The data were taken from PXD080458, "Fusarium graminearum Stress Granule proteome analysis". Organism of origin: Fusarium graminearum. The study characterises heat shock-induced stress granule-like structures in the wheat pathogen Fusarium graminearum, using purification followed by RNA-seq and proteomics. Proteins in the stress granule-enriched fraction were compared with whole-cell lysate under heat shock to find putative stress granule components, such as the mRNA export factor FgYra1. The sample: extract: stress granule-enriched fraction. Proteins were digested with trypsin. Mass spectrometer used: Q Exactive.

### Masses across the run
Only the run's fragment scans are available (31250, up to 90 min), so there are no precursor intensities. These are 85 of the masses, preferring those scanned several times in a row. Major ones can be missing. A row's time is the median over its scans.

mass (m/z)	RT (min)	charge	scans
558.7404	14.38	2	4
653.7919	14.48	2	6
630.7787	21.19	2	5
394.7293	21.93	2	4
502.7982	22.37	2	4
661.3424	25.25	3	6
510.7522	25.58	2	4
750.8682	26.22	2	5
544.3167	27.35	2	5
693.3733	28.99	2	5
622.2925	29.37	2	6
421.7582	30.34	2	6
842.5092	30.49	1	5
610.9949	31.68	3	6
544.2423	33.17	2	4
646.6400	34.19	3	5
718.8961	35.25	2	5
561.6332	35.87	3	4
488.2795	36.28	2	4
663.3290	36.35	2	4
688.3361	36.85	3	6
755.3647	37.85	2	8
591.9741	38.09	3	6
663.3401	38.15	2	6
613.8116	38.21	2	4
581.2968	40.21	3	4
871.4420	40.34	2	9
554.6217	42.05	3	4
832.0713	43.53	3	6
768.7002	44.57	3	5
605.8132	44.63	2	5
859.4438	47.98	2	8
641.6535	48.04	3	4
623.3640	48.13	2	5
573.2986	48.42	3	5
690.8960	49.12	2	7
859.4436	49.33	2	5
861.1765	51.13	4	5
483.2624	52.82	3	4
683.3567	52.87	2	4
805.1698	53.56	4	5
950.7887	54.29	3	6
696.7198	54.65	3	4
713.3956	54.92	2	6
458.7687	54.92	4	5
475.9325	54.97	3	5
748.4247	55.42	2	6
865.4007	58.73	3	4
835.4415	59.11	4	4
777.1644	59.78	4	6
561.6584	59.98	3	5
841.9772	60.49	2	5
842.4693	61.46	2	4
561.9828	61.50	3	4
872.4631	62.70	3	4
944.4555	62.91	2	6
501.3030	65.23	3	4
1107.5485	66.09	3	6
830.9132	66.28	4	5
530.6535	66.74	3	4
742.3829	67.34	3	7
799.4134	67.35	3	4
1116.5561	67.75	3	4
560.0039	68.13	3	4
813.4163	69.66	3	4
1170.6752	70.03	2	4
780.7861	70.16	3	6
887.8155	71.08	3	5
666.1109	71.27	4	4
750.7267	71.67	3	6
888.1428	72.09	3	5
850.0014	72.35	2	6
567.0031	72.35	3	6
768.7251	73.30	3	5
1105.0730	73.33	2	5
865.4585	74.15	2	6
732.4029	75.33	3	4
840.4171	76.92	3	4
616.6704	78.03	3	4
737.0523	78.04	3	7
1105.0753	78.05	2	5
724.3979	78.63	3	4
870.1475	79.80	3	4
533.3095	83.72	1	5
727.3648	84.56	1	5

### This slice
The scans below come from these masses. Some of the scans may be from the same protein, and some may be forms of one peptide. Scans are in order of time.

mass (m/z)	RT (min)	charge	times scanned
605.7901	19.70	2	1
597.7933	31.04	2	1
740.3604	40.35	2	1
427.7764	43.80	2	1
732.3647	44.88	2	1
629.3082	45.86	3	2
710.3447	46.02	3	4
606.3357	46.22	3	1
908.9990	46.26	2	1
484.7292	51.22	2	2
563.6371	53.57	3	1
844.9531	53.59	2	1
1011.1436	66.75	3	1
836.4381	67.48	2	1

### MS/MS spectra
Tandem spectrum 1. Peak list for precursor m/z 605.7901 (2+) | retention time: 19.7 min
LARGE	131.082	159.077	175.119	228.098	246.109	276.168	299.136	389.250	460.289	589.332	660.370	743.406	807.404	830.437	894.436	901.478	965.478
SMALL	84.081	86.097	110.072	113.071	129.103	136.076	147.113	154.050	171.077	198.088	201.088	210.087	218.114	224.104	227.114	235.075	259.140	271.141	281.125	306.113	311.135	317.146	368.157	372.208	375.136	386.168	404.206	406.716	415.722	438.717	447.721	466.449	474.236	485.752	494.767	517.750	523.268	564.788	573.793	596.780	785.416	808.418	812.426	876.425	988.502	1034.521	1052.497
Assigned peaks: 175.12 (y1), 276.17 (y2), 389.25 (y3), 460.29 (y4), 589.33 (y5), 660.37 (y6), 807.40 (y7), 404.21 (y7 2+), 894.44 (y8), 447.72 (y8 2+), 965.48 (y9), 1052.50 (y10), 159.08 (b2), 246.11 (b3), 317.15 (b4), 259.14 (y2-NH3), 743.41 (y7-CH4SO), 372.21 (y7-CH4SO 2+), 830.44 (y8-CH4SO), 876.43 (y8-H2O), 415.72 (y8-CH4SO 2+), 438.72 (y8-H2O 2+), 901.48 (y9-CH4SO), 474.24 (y9-H2O 2+), 988.50 (y10-CH4SO), 517.75 (y10-H2O 2+), 228.10 (b3-H2O), 299.14 (b4-H2O), 386.17 (b5-H2O), 131.08 (a2), 218.11 (a3), 573.79 (precursor-CH4SO 2+), 596.78 (precursor-H2O 2+), 201.09 (int AE), 235.08 (int SM(ox)), 306.11 (int ASM(ox)), 86.10 (immonium L/I)
Rank 1: TGSASM(ox)AEALTR [secure, 99%]
Protein: NAD dependent epimerase/dehydratase (FUG_LOCUS170334, A0A4E9E6S6, Gibberella zeae)

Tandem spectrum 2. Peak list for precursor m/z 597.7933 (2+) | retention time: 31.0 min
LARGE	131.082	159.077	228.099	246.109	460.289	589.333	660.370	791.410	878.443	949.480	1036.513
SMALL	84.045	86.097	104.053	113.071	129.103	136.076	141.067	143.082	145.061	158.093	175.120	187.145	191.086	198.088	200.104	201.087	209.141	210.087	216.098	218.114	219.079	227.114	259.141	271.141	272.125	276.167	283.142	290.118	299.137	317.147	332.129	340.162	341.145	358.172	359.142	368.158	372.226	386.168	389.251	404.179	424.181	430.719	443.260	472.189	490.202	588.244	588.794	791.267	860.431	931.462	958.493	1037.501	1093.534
Relative to scan 1, the neutral mass is about 15.99 Da lighter. The peaks in common include scan 1's b3, b4, y1, y2, y3, y4, y5 and y6. Shifted by that mass: scan 1's y7 to 791.41, y8 to 878.44, y9 to 949.48, y10 to 1036.51.
Assigned peaks: 175.12 (y1), 276.17 (y2), 389.25 (y3), 460.29 (y4), 589.33 (y5), 660.37 (y6), 791.41 (y7), 878.44 (y8), 949.48 (y9), 1036.51 (y10), 1093.53 (y11), 159.08 (b2), 246.11 (b3), 317.15 (b4), 404.18 (b5), 158.09 (y1-NH3), 259.14 (y2-NH3), 372.23 (y3-NH3), 443.26 (y4-NH3), 860.43 (y8-H2O), 430.72 (y8-H2O 2+), 931.46 (y9-H2O), 141.07 (b2-H2O), 228.10 (b3-H2O), 299.14 (b4-H2O), 386.17 (b5-H2O), 588.24 (b7-H2O), 131.08 (a2), 218.11 (a3), 588.79 (precursor-H2O 2+), 145.06 (int GS), 191.09 (int SM-CO), 198.09 (int GSA-H2O), 201.09 (int AE), 216.10 (int GSA), 219.08 (int SM), 272.13 (int AEA), 290.12 (int ASM), 332.13 (int MAE), 84.05 (immonium E-H2O), 86.10 (immonium L/I), 104.05 (immonium M)
Rank 1: TGSASMAEALTR [secure, 99%]
Protein: NAD dependent epimerase/dehydratase (FUG_LOCUS170334, A0A4E9E6S6, Gibberella zeae)

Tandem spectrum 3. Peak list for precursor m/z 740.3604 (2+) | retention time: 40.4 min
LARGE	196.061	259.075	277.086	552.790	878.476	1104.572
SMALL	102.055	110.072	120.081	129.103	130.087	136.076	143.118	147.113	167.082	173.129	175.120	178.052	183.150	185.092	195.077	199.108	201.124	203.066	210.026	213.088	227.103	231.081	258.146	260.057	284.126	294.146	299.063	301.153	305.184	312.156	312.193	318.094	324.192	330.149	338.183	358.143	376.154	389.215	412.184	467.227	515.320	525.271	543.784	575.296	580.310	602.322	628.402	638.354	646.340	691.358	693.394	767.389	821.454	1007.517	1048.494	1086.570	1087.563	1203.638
Assigned peaks: 175.12 (y1), 338.18 (y2), 467.23 (y3), 580.31 (y4), 693.39 (y5), 821.45 (y6), 878.48 (y7), 1007.52 (y8), 1104.57 (y9), 552.79 (y9 2+), 1203.64 (y10), 602.32 (y10 2+), 277.09 (b2), 376.15 (b3), 1086.57 (y9-H2O), 543.78 (y9-H2O 2+), 213.09 (b2-CH4SO), 259.08 (b2-H2O), 312.16 (b3-CH4SO), 358.14 (b3-H2O), 102.06 (a1), 199.11 (int PE-CO), 227.10 (int PE), 284.13 (int PEG), 412.18 (int PEGQ), 525.27 (int PEGQL), 638.35 (int PEGQLL), 136.08 (immonium Y)
Rank 1: EM(ox)VPEGQLLEYR [secure, 99%]
Protein: NAD dependent epimerase/dehydratase (FUG_LOCUS170334, A0A4E9E6S6, Gibberella zeae)

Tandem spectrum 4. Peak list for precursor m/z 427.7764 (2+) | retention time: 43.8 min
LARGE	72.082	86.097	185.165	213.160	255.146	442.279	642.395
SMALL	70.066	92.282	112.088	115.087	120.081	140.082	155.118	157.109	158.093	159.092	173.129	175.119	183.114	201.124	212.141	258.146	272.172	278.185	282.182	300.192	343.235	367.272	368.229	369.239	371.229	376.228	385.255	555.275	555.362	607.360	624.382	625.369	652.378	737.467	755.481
Assigned peaks: 175.12 (y1), 272.17 (y2), 385.26 (y3), 442.28 (y4), 555.36 (y5), 278.19 (y5 2+), 642.40 (y6), 755.48 (y7), 213.16 (b2), 300.19 (b3), 157.11 (y1-H2O), 158.09 (y1-NH3), 255.15 (y2-NH3), 368.23 (y3-NH3), 624.38 (y6-H2O), 625.37 (y6-NH3), 737.47 (y7-H2O), 369.24 (y7-H2O 2+), 282.18 (b3-H2O), 185.17 (a2), 173.13 (int LS-CO), 183.11 (int LS-H2O), 201.12 (int LS), 258.15 (int SLG), 371.23 (int LSLG), 70.07 (immonium P), 72.08 (immonium V), 86.10 (immonium L/I), 112.09 (immonium R-NH3)
Rank 1: VLSLGLPR [secure, 99%]
Protein: NAD dependent epimerase/dehydratase (FUG_LOCUS170334, A0A4E9E6S6, Gibberella zeae)

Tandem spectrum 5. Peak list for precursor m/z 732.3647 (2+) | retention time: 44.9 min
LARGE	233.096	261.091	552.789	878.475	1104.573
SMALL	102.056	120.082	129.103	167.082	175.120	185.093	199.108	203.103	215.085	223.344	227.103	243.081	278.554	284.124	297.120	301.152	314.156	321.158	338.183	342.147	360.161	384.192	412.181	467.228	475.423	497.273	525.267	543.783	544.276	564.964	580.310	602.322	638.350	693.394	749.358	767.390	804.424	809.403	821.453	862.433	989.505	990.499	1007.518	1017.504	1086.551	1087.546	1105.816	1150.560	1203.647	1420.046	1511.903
Against scan 3, the neutral mass is about 15.99 Da lighter. Recurring here: scan 3's y5, y6, y7, y8, y9, y9 2+, y10 and y10 2+. Moved by the same mass: that scan's b2 to 261.09, b3 to 360.16.
Assigned peaks: 175.12 (y1), 338.18 (y2), 467.23 (y3), 580.31 (y4), 693.39 (y5), 821.45 (y6), 878.48 (y7), 1007.52 (y8), 1104.57 (y9), 552.79 (y9 2+), 1203.65 (y10), 602.32 (y10 2+), 261.09 (b2), 360.16 (b3), 321.16 (y2-NH3), 804.42 (y6-NH3), 989.51 (y8-H2O), 990.50 (y8-NH3), 1086.55 (y9-H2O), 1087.55 (y9-NH3), 543.78 (y9-H2O 2+), 544.28 (y9-NH3 2+), 243.08 (b2-H2O), 342.15 (b3-H2O), 102.06 (a1), 233.10 (a2), 199.11 (int PE-CO), 227.10 (int PE), 284.12 (int PEG), 412.18 (int PEGQ), 525.27 (int PEGQL), 638.35 (int PEGQLL)
Rank 1: EMVPEGQLLEYR [secure, 99%]
Protein: NAD dependent epimerase/dehydratase (FUG_LOCUS170334, A0A4E9E6S6, Gibberella zeae)

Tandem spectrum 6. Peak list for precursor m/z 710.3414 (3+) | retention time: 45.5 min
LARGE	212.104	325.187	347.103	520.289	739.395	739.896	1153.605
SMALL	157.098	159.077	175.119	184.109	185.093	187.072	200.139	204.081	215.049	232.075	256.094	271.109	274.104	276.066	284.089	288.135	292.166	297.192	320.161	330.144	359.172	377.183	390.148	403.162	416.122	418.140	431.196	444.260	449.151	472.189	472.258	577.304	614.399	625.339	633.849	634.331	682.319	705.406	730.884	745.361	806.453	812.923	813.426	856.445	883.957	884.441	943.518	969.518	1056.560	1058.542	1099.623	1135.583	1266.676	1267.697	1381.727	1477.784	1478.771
Assigned peaks: 175.12 (y1), 520.29 (y4), 705.41 (y6), 806.45 (y7), 969.52 (y8), 1153.61 (y10), 577.30 (y10 2+), 1266.68 (y11), 633.85 (y11 2+), 1477.78 (y13), 739.40 (y13 2+), 812.92 (y14 2+), 856.45 (y15 2+), 232.08 (b2), 347.10 (b3), 418.14 (b4), 1135.58 (y10-H2O), 625.34 (y11-NH3 2+), 730.88 (y13-NH3 2+), 204.08 (a2), 390.15 (a4), 157.10 (int PS-CO), 159.08 (int AS), 184.11 (int PN-CO), 185.09 (int PS), 187.07 (int DA), 212.10 (int PN), 256.09 (int DAS-H2O), 274.10 (int DAS), 276.07 (int C(cam)D), 325.19 (int PNL), 359.17 (int FPN), 472.26 (int FPNL), 739.90 (y13 2+ M+1), 813.43 (y14 2+ M+1)
Rank 1: AC(cam)DASFPNLPSYTGKPFTR [secure, 99%]
Protein: NAD dependent epimerase/dehydratase (FUG_LOCUS170334, A0A4E9E6S6, Gibberella zeae)

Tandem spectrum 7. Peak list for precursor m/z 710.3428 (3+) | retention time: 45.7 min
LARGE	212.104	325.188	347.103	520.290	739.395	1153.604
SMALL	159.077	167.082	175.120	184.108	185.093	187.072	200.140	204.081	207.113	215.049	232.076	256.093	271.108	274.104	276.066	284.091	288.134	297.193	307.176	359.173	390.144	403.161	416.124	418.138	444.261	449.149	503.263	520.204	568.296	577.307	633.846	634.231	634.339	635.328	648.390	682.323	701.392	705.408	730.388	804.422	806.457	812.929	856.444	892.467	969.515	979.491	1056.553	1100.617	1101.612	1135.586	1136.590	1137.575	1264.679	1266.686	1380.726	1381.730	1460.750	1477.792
The same precursor as scan 6 and at about the same time. Recurring here: scan 6's y10, y10 2+, y11, y11 2+, y13, y13 2+, y14 2+ and y15 2+.
Assigned peaks: 175.12 (y1), 520.29 (y4), 648.39 (y5), 705.41 (y6), 806.46 (y7), 969.52 (y8), 1056.55 (y9), 1153.60 (y10), 577.31 (y10 2+), 1266.69 (y11), 633.85 (y11 2+), 1380.73 (y12), 1477.79 (y13), 739.40 (y13 2+), 812.93 (y14 2+), 856.44 (y15 2+), 232.08 (b2), 347.10 (b3), 418.14 (b4), 503.26 (y4-NH3), 1135.59 (y10-H2O), 1136.59 (y10-NH3), 568.30 (y10-H2O 2+), 1460.75 (y13-NH3), 730.39 (y13-H2O 2+), 804.42 (y14-NH3 2+), 634.23 (b6-H2O), 204.08 (a2), 390.14 (a4), 159.08 (int AS), 167.08 (int PS-H2O), 184.11 (int PN-CO), 185.09 (int PS), 187.07 (int DA), 212.10 (int PN), 256.09 (int DAS-H2O), 274.10 (int DAS), 276.07 (int C(cam)D), 325.19 (int PNL), 359.17 (int FPN), 1381.73 (y12 M+1)
Rank 1: AC(cam)DASFPNLPSYTGKPFTR [secure, 99%]
Protein: NAD dependent epimerase/dehydratase (FUG_LOCUS170334, A0A4E9E6S6, Gibberella zeae)

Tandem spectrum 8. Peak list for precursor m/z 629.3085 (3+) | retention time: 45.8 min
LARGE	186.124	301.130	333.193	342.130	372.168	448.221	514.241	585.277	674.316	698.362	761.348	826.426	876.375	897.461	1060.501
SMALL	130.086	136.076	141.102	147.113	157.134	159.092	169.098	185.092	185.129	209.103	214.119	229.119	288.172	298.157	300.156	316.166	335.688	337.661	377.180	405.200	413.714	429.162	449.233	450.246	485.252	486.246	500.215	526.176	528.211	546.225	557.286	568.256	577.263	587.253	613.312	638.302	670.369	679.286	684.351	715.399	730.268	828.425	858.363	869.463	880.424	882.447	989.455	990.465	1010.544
Assigned peaks: 147.11 (y1), 333.19 (y2), 448.22 (y3), 577.26 (y4), 674.32 (y5), 337.66 (y5 2+), 761.35 (y6), 876.38 (y7), 989.46 (y8), 1060.50 (y9), 214.12 (b2), 377.18 (b3), 514.24 (b4), 585.28 (b5), 698.36 (b6), 826.43 (b7), 413.71 (b7 2+), 897.46 (b8), 449.23 (b8 2+), 1010.54 (b9), 130.09 (y1-NH3), 316.17 (y2-NH3), 372.17 (y6-H2O 2+), 858.36 (y7-H2O), 568.26 (b5-NH3), 405.20 (b7-NH3 2+), 880.42 (b8-NH3), 186.12 (a2), 486.25 (a4), 557.29 (a5), 670.37 (a6), 869.46 (a8), 157.13 (int AI-CO), 185.09 (int SP), 185.13 (int AI), 209.10 (int HA), 229.12 (int ID), 300.16 (int AID), 301.13 (int YH), 342.13 (int PED), 429.16 (int DSPE), 450.25 (int HAIQ), 485.25 (int YHAI), 528.21 (int PEDW), 136.08 (immonium Y), 159.09 (immonium W)
Rank 1: NVYHAIQAIDSPEDWK [secure, 99%]
Protein: NAD dependent epimerase/dehydratase (FUG_LOCUS170334, A0A4E9E6S6, Gibberella zeae)

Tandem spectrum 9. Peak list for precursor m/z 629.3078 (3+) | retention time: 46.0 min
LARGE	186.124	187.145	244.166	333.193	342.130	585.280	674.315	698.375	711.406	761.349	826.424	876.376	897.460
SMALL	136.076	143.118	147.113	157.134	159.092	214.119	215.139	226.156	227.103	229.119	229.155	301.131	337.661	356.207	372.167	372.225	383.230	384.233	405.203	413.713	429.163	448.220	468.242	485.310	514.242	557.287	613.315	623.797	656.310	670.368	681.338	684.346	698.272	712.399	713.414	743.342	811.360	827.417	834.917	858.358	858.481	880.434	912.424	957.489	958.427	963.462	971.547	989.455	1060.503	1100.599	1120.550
Same precursor as scan 8 and at about the same time. Shared peaks include that scan's y2, y3, y5, y5 2+, y6, y7, y8 and y9.
Assigned peaks: 147.11 (y1), 333.19 (y2), 448.22 (y3), 674.32 (y5), 337.66 (y5 2+), 761.35 (y6), 876.38 (y7), 989.46 (y8), 1060.50 (y9), 214.12 (b2), 514.24 (b4), 585.28 (b5), 826.42 (b7), 413.71 (b7 2+), 897.46 (b8), 656.31 (y5-H2O), 743.34 (y6-H2O), 858.36 (y7-H2O), 681.34 (b6-NH3), 405.20 (b7-NH3 2+), 880.43 (b8-NH3), 186.12 (a2), 557.29 (a5), 227.10 (int PE), 229.12 (int ID), 301.13 (int YH), 342.13 (int PED), 372.17 (int YHA), 429.16 (int DSPE), 136.08 (immonium Y), 159.09 (immonium W)
Rank 1: NVYHAIQAIDSPEDWK [secure, 99%]
Protein: NAD dependent epimerase/dehydratase (FUG_LOCUS170334, A0A4E9E6S6, Gibberella zeae)

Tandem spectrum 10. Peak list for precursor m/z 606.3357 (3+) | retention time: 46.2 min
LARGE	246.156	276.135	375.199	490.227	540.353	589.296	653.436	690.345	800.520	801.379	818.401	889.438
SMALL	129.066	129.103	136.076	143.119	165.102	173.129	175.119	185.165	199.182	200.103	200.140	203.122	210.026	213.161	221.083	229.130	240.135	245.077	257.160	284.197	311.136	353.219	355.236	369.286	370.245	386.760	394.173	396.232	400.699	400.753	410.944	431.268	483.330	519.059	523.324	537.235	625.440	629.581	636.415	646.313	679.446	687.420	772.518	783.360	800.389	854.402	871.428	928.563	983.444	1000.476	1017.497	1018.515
Assigned peaks: 175.12 (y1), 246.16 (y2), 375.20 (y3), 490.23 (y4), 589.30 (y5), 690.35 (y6), 818.40 (y7), 889.44 (y8), 1017.50 (y9), 257.16 (b2), 370.25 (b3), 483.33 (b4), 540.35 (b5), 653.44 (b6), 400.75 (b7 2+), 928.56 (b8), 229.13 (y2-NH3), 800.39 (y7-H2O), 801.38 (y7-NH3), 400.70 (y7-H2O 2+), 871.43 (y8-H2O), 1000.48 (y9-NH3), 240.14 (b2-NH3), 353.22 (b3-NH3), 523.32 (b5-NH3), 625.44 (a6), 200.10 (int QA), 245.08 (int DE), 276.14 (int FQ), 284.20 (int LLG), 355.24 (int QLL), 431.27 (int LGLF)
Rank 1: KQLLGLFQAQTVDEAR [secure, 99%]
Protein: NAD dependent epimerase/dehydratase (FUG_LOCUS170334, A0A4E9E6S6, Gibberella zeae)

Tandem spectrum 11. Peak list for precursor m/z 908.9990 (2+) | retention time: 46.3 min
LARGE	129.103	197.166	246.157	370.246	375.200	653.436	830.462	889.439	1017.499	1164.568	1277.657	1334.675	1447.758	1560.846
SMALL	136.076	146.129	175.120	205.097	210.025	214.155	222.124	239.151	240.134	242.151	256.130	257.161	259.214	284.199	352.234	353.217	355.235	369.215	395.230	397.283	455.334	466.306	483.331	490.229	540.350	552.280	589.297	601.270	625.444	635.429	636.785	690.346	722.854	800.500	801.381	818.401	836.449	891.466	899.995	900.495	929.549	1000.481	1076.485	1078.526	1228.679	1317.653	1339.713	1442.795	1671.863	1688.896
Same neutral mass as scan 10, at another charge and at about the same time. Shared peaks include that scan's y2, y3, y4, y5, y6, y7, y8 and y9.
Assigned peaks: 175.12 (y1), 246.16 (y2), 375.20 (y3), 490.23 (y4), 589.30 (y5), 690.35 (y6), 818.40 (y7), 889.44 (y8), 1017.50 (y9), 1164.57 (y10), 1277.66 (y11), 1334.68 (y12), 1447.76 (y13), 1560.85 (y14), 1688.90 (y15), 257.16 (b2), 370.25 (b3), 483.33 (b4), 540.35 (b5), 653.44 (b6), 800.50 (b7), 1442.80 (b13), 801.38 (y7-NH3), 1000.48 (y9-NH3), 1317.65 (y12-NH3), 1671.86 (y15-NH3), 836.45 (y15-NH3 2+), 239.15 (b2-H2O), 240.13 (b2-NH3), 352.23 (b3-H2O), 353.22 (b3-NH3), 466.31 (b4-NH3), 635.43 (b6-H2O), 455.33 (a4), 625.44 (a6), 900.00 (precursor-H2O 2+), 900.50 (precursor-NH3 2+), 214.16 (int QL-CO), 242.15 (int QL), 284.20 (int LLG), 355.24 (int QLL), 397.28 (int LLGL)
Rank 1: KQLLGLFQAQTVDEAR [secure, 99%]
Protein: NAD dependent epimerase/dehydratase (FUG_LOCUS170334, A0A4E9E6S6, Gibberella zeae)

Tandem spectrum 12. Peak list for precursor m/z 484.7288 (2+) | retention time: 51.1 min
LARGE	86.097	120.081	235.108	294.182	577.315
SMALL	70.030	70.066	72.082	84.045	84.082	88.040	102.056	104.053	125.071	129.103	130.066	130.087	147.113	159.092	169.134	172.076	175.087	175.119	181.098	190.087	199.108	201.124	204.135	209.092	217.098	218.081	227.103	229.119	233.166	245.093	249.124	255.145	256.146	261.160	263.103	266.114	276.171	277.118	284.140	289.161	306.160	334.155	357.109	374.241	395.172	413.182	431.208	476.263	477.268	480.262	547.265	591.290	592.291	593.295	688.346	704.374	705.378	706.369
Assigned peaks: 147.11 (y1), 294.18 (y2), 480.26 (y3), 577.32 (y4), 289.16 (y4 2+), 263.10 (b2), 129.10 (y1-H2O), 130.09 (y1-NH3), 276.17 (y2-H2O), 688.35 (y5-H2O), 245.09 (b2-H2O), 88.04 (a1), 235.11 (a2), 199.11 (int EP-CO), 209.09 (int EP-H2O), 227.10 (int EP), 249.12 (int FE-CO), 256.15 (int PW-CO), 277.12 (int FE), 284.14 (int PW), 306.16 (int WF-CO), 334.16 (int WF), 395.17 (int EPW-H2O), 413.18 (int EPW), 431.21 (int PWF), 70.07 (immonium P), 84.05 (immonium E-H2O), 84.08 (immonium K-NH3), 102.06 (immonium E), 120.08 (immonium F), 159.09 (immonium W)
Rank 1: DFEPWFK [secure, 99%]
Protein: NAD dependent epimerase/dehydratase (FUG_LOCUS170334, A0A4E9E6S6, Gibberella zeae)

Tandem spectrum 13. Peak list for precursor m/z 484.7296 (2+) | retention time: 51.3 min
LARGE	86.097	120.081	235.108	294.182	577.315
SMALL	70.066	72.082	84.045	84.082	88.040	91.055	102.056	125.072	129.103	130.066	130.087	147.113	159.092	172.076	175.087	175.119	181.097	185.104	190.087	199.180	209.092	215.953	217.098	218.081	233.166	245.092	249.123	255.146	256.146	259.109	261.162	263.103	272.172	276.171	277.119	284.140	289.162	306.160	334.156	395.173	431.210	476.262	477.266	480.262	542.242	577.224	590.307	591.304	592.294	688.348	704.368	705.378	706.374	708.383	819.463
The same precursor as scan 12 and at about the same time. The peaks in common include scan 12's b2, y1, y2, y3, y4 and y4 2+.
Assigned peaks: 147.11 (y1), 294.18 (y2), 480.26 (y3), 577.32 (y4), 289.16 (y4 2+), 263.10 (b2), 129.10 (y1-H2O), 130.09 (y1-NH3), 276.17 (y2-H2O), 688.35 (y5-H2O), 245.09 (b2-H2O), 88.04 (a1), 235.11 (a2), 249.12 (int FE-CO), 256.15 (int PW-CO), 259.11 (int FE-H2O), 277.12 (int FE), 284.14 (int PW), 306.16 (int WF-CO), 334.16 (int WF), 431.21 (int PWF), 70.07 (immonium P), 84.05 (immonium E-H2O), 84.08 (immonium K-NH3), 102.06 (immonium E), 120.08 (immonium F), 159.09 (immonium W)
Rank 1: DFEPWFK [secure, 98%]
Protein: NAD dependent epimerase/dehydratase (FUG_LOCUS170334, A0A4E9E6S6, Gibberella zeae)

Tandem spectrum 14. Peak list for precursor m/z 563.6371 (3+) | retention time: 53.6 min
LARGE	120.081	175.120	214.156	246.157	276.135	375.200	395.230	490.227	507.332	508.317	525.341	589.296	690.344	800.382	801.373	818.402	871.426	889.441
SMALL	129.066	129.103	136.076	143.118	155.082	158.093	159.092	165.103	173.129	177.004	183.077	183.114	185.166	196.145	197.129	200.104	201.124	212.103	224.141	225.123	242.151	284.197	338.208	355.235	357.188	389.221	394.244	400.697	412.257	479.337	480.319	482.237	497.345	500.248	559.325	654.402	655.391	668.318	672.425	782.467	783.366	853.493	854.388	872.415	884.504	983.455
Compared with scan 11, this peptide measures about 128.09 Da lighter. The peaks in common include that scan's y1, y2, y3, y4, y5, y6, y7 and y8. Moved by the same mass: scan 11's b3 to 242.15 (b2 here), b4 to 355.24 (b3 here), b5 to 412.26 (b4 here), b6 to 525.34 (b5 here).
Assigned peaks: 175.12 (y1), 246.16 (y2), 375.20 (y3), 490.23 (y4), 589.30 (y5), 690.34 (y6), 818.40 (y7), 889.44 (y8), 242.15 (b2), 355.24 (b3), 412.26 (b4), 525.34 (b5), 158.09 (y1-NH3), 357.19 (y3-H2O), 801.37 (y7-NH3), 400.70 (y7-H2O 2+), 871.43 (y8-H2O), 872.42 (y8-NH3), 500.25 (y9-H2O 2+), 224.14 (b2-H2O), 225.12 (b2-NH3), 338.21 (b3-NH3), 394.24 (b4-H2O), 395.23 (b4-NH3), 507.33 (b5-H2O), 508.32 (b5-NH3), 654.40 (b6-H2O), 853.49 (b8-H2O), 214.16 (a2), 497.35 (a5), 173.13 (int TV-CO), 183.11 (int TV-H2O), 200.10 (int QA), 201.12 (int TV), 276.14 (int FQ), 284.20 (int LLG), 389.22 (int LFQ), 120.08 (immonium F)
Rank 1: QLLGLFQAQTVDEAR [secure, 99%]
Protein: NAD dependent epimerase/dehydratase (FUG_LOCUS170334, A0A4E9E6S6, Gibberella zeae)

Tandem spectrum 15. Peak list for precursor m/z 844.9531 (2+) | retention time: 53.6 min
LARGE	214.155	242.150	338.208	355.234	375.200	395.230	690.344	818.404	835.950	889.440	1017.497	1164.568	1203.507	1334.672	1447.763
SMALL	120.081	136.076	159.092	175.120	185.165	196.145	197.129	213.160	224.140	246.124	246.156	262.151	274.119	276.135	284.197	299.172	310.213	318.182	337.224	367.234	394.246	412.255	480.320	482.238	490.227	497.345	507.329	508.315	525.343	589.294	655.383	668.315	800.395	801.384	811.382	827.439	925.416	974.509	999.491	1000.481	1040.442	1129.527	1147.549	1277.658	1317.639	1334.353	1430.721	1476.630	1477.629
The same neutral mass as scan 14, at another charge and at about the same time. The peaks in common include that scan's y1, y2, y3, y4, y5, y6, y7 and y8.
Assigned peaks: 175.12 (y1), 246.16 (y2), 375.20 (y3), 490.23 (y4), 589.29 (y5), 690.34 (y6), 818.40 (y7), 889.44 (y8), 1017.50 (y9), 1164.57 (y10), 1277.66 (y11), 1334.67 (y12), 1447.76 (y13), 242.15 (b2), 355.23 (b3), 412.26 (b4), 525.34 (b5), 800.40 (y7-H2O), 999.49 (y9-H2O), 1000.48 (y9-NH3), 1147.55 (y10-NH3), 1317.64 (y12-NH3), 1430.72 (y13-NH3), 224.14 (b2-H2O), 337.22 (b3-H2O), 338.21 (b3-NH3), 394.25 (b4-H2O), 395.23 (b4-NH3), 507.33 (b5-H2O), 508.32 (b5-NH3), 655.38 (b6-NH3), 214.16 (a2), 497.35 (a5), 835.95 (precursor-H2O 2+), 276.14 (int FQ), 284.20 (int LLG), 318.18 (int GLF), 120.08 (immonium F)
Rank 1: QLLGLFQAQTVDEAR [secure, 99%]
Protein: NAD dependent epimerase/dehydratase (FUG_LOCUS170334, A0A4E9E6S6, Gibberella zeae)

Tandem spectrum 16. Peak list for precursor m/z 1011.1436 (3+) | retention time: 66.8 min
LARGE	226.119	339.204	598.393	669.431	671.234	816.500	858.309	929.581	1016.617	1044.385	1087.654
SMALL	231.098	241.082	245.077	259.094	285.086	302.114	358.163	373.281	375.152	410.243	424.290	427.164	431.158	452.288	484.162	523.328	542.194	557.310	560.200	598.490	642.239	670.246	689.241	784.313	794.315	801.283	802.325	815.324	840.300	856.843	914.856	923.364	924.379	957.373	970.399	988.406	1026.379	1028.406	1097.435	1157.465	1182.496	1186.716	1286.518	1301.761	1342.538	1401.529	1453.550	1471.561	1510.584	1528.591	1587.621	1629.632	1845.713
Assigned peaks: 373.28 (y3), 598.39 (y5), 669.43 (y6), 816.50 (y7), 929.58 (y8), 1016.62 (y9), 1087.65 (y10), 1186.72 (y11), 1301.76 (y12), 259.09 (b2), 560.20 (b4), 689.24 (b5), 802.33 (b6), 988.41 (b7), 1182.50 (b9), 1342.54 (b10), 1471.56 (b11), 1528.59 (b12), 1629.63 (b13), 815.32 (b13 2+), 1845.71 (b15), 923.36 (b15 2+), 241.08 (b2-H2O), 427.16 (b3-H2O), 542.19 (b4-H2O), 671.23 (b5-H2O), 784.31 (b6-H2O), 970.40 (b7-H2O), 1453.55 (b11-H2O), 1510.58 (b12-H2O), 856.84 (b14-H2O 2+), 231.10 (a2), 226.12 (int PQ), 245.08 (int DE), 302.11 (int WD), 339.20 (int PQL), 358.16 (int DEL), 375.15 (int GTTD), 410.24 (int APQL), 431.16 (int EWD), 452.29 (int PQLI), 484.16 (int GHC(cam)E)
Rank 1: EEWDELWGHC(cam)EGTTDVASIFAPQLIK [secure, 99%]
Protein: NAD dependent epimerase/dehydratase (FUG_LOCUS170334, A0A4E9E6S6, Gibberella zeae)

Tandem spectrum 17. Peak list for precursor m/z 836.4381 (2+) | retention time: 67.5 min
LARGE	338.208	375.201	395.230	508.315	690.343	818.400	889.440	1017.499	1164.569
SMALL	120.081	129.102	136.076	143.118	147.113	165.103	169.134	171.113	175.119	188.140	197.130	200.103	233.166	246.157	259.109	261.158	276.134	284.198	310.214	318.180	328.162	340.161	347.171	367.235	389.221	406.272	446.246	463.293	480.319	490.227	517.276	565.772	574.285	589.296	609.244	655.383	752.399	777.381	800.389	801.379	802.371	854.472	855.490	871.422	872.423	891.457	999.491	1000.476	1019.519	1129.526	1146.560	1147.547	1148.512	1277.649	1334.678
Against scan 14, this peptide measures about 17.03 Da lighter. Recurring here: scan 14's y1, y2, y3, y4, y5, y6, y7 and y8. Shifted by that mass: that scan's b3 to 338.21, b4 to 395.23, b5 to 508.32.
Assigned peaks: 175.12 (y1), 246.16 (y2), 375.20 (y3), 490.23 (y4), 589.30 (y5), 690.34 (y6), 818.40 (y7), 889.44 (y8), 1017.50 (y9), 1164.57 (y10), 1277.65 (y11), 1334.68 (y12), 338.21 (b3), 395.23 (b4), 508.32 (b5), 655.38 (b6), 854.47 (b8), 800.39 (y7-H2O), 801.38 (y7-NH3), 871.42 (y8-H2O), 999.49 (y9-H2O), 1000.48 (y9-NH3), 1146.56 (y10-H2O), 1147.55 (y10-NH3), 197.13 (a2), 310.21 (a3), 367.24 (a4), 480.32 (a5), 143.12 (int LG-CO), 171.11 (int LG), 200.10 (int QA), 276.13 (int FQ), 284.20 (int LLG), 318.18 (int GLF), 328.16 (int QAQ), 347.17 (int FQA), 389.22 (int LFQ), 120.08 (immonium F), 872.42 (y8-H2O M+1)
Rank 1: (pyro)-QLLGLFQAQTVDEAR [secure, 99%]
Protein: NAD dependent epimerase/dehydratase (FUG_LOCUS170334, A0A4E9E6S6, Gibberella zeae)

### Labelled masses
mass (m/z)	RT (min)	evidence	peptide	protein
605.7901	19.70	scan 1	TGSASM(ox)AEALTR	NAD dependent epimerase/dehydratase (A0A4E9E6S6)
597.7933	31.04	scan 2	TGSASMAEALTR	NAD dependent epimerase/dehydratase (A0A4E9E6S6)
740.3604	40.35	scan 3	EM(ox)VPEGQLLEYR	NAD dependent epimerase/dehydratase (A0A4E9E6S6)
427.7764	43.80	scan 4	VLSLGLPR	NAD dependent epimerase/dehydratase (A0A4E9E6S6)
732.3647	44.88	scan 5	EMVPEGQLLEYR	NAD dependent epimerase/dehydratase (A0A4E9E6S6)
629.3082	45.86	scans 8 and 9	NVYHAIQAIDSPEDWK	NAD dependent epimerase/dehydratase (A0A4E9E6S6)
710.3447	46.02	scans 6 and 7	AC(cam)DASFPNLPSYTGKPFTR	NAD dependent epimerase/dehydratase (A0A4E9E6S6)
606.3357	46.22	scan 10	KQLLGLFQAQTVDEAR	NAD dependent epimerase/dehydratase (A0A4E9E6S6)
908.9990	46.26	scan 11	KQLLGLFQAQTVDEAR	NAD dependent epimerase/dehydratase (A0A4E9E6S6)
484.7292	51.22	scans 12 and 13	DFEPWFK	NAD dependent epimerase/dehydratase (A0A4E9E6S6)
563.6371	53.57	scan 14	QLLGLFQAQTVDEAR	NAD dependent epimerase/dehydratase (A0A4E9E6S6)
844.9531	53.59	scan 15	QLLGLFQAQTVDEAR	NAD dependent epimerase/dehydratase (A0A4E9E6S6)
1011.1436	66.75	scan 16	EEWDELWGHC(cam)EGTTDVASIFAPQLIK	NAD dependent epimerase/dehydratase (A0A4E9E6S6)
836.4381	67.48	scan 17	(pyro)-QLLGLFQAQTVDEAR	NAD dependent epimerase/dehydratase (A0A4E9E6S6)

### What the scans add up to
- Scans 1, 2, 3, 4, 5, 6, 7, 8, 9, 10, 11, 12, 13, 14, 15, 16 and 17: 9 peptides of NAD dependent epimerase/dehydratase (FUG_LOCUS170334, A0A4E9E6S6, Gibberella zeae). These scans cover residues 14-33, 38-53, 58-102, 115-121, 157-172 and 188-199 of its 423 residues.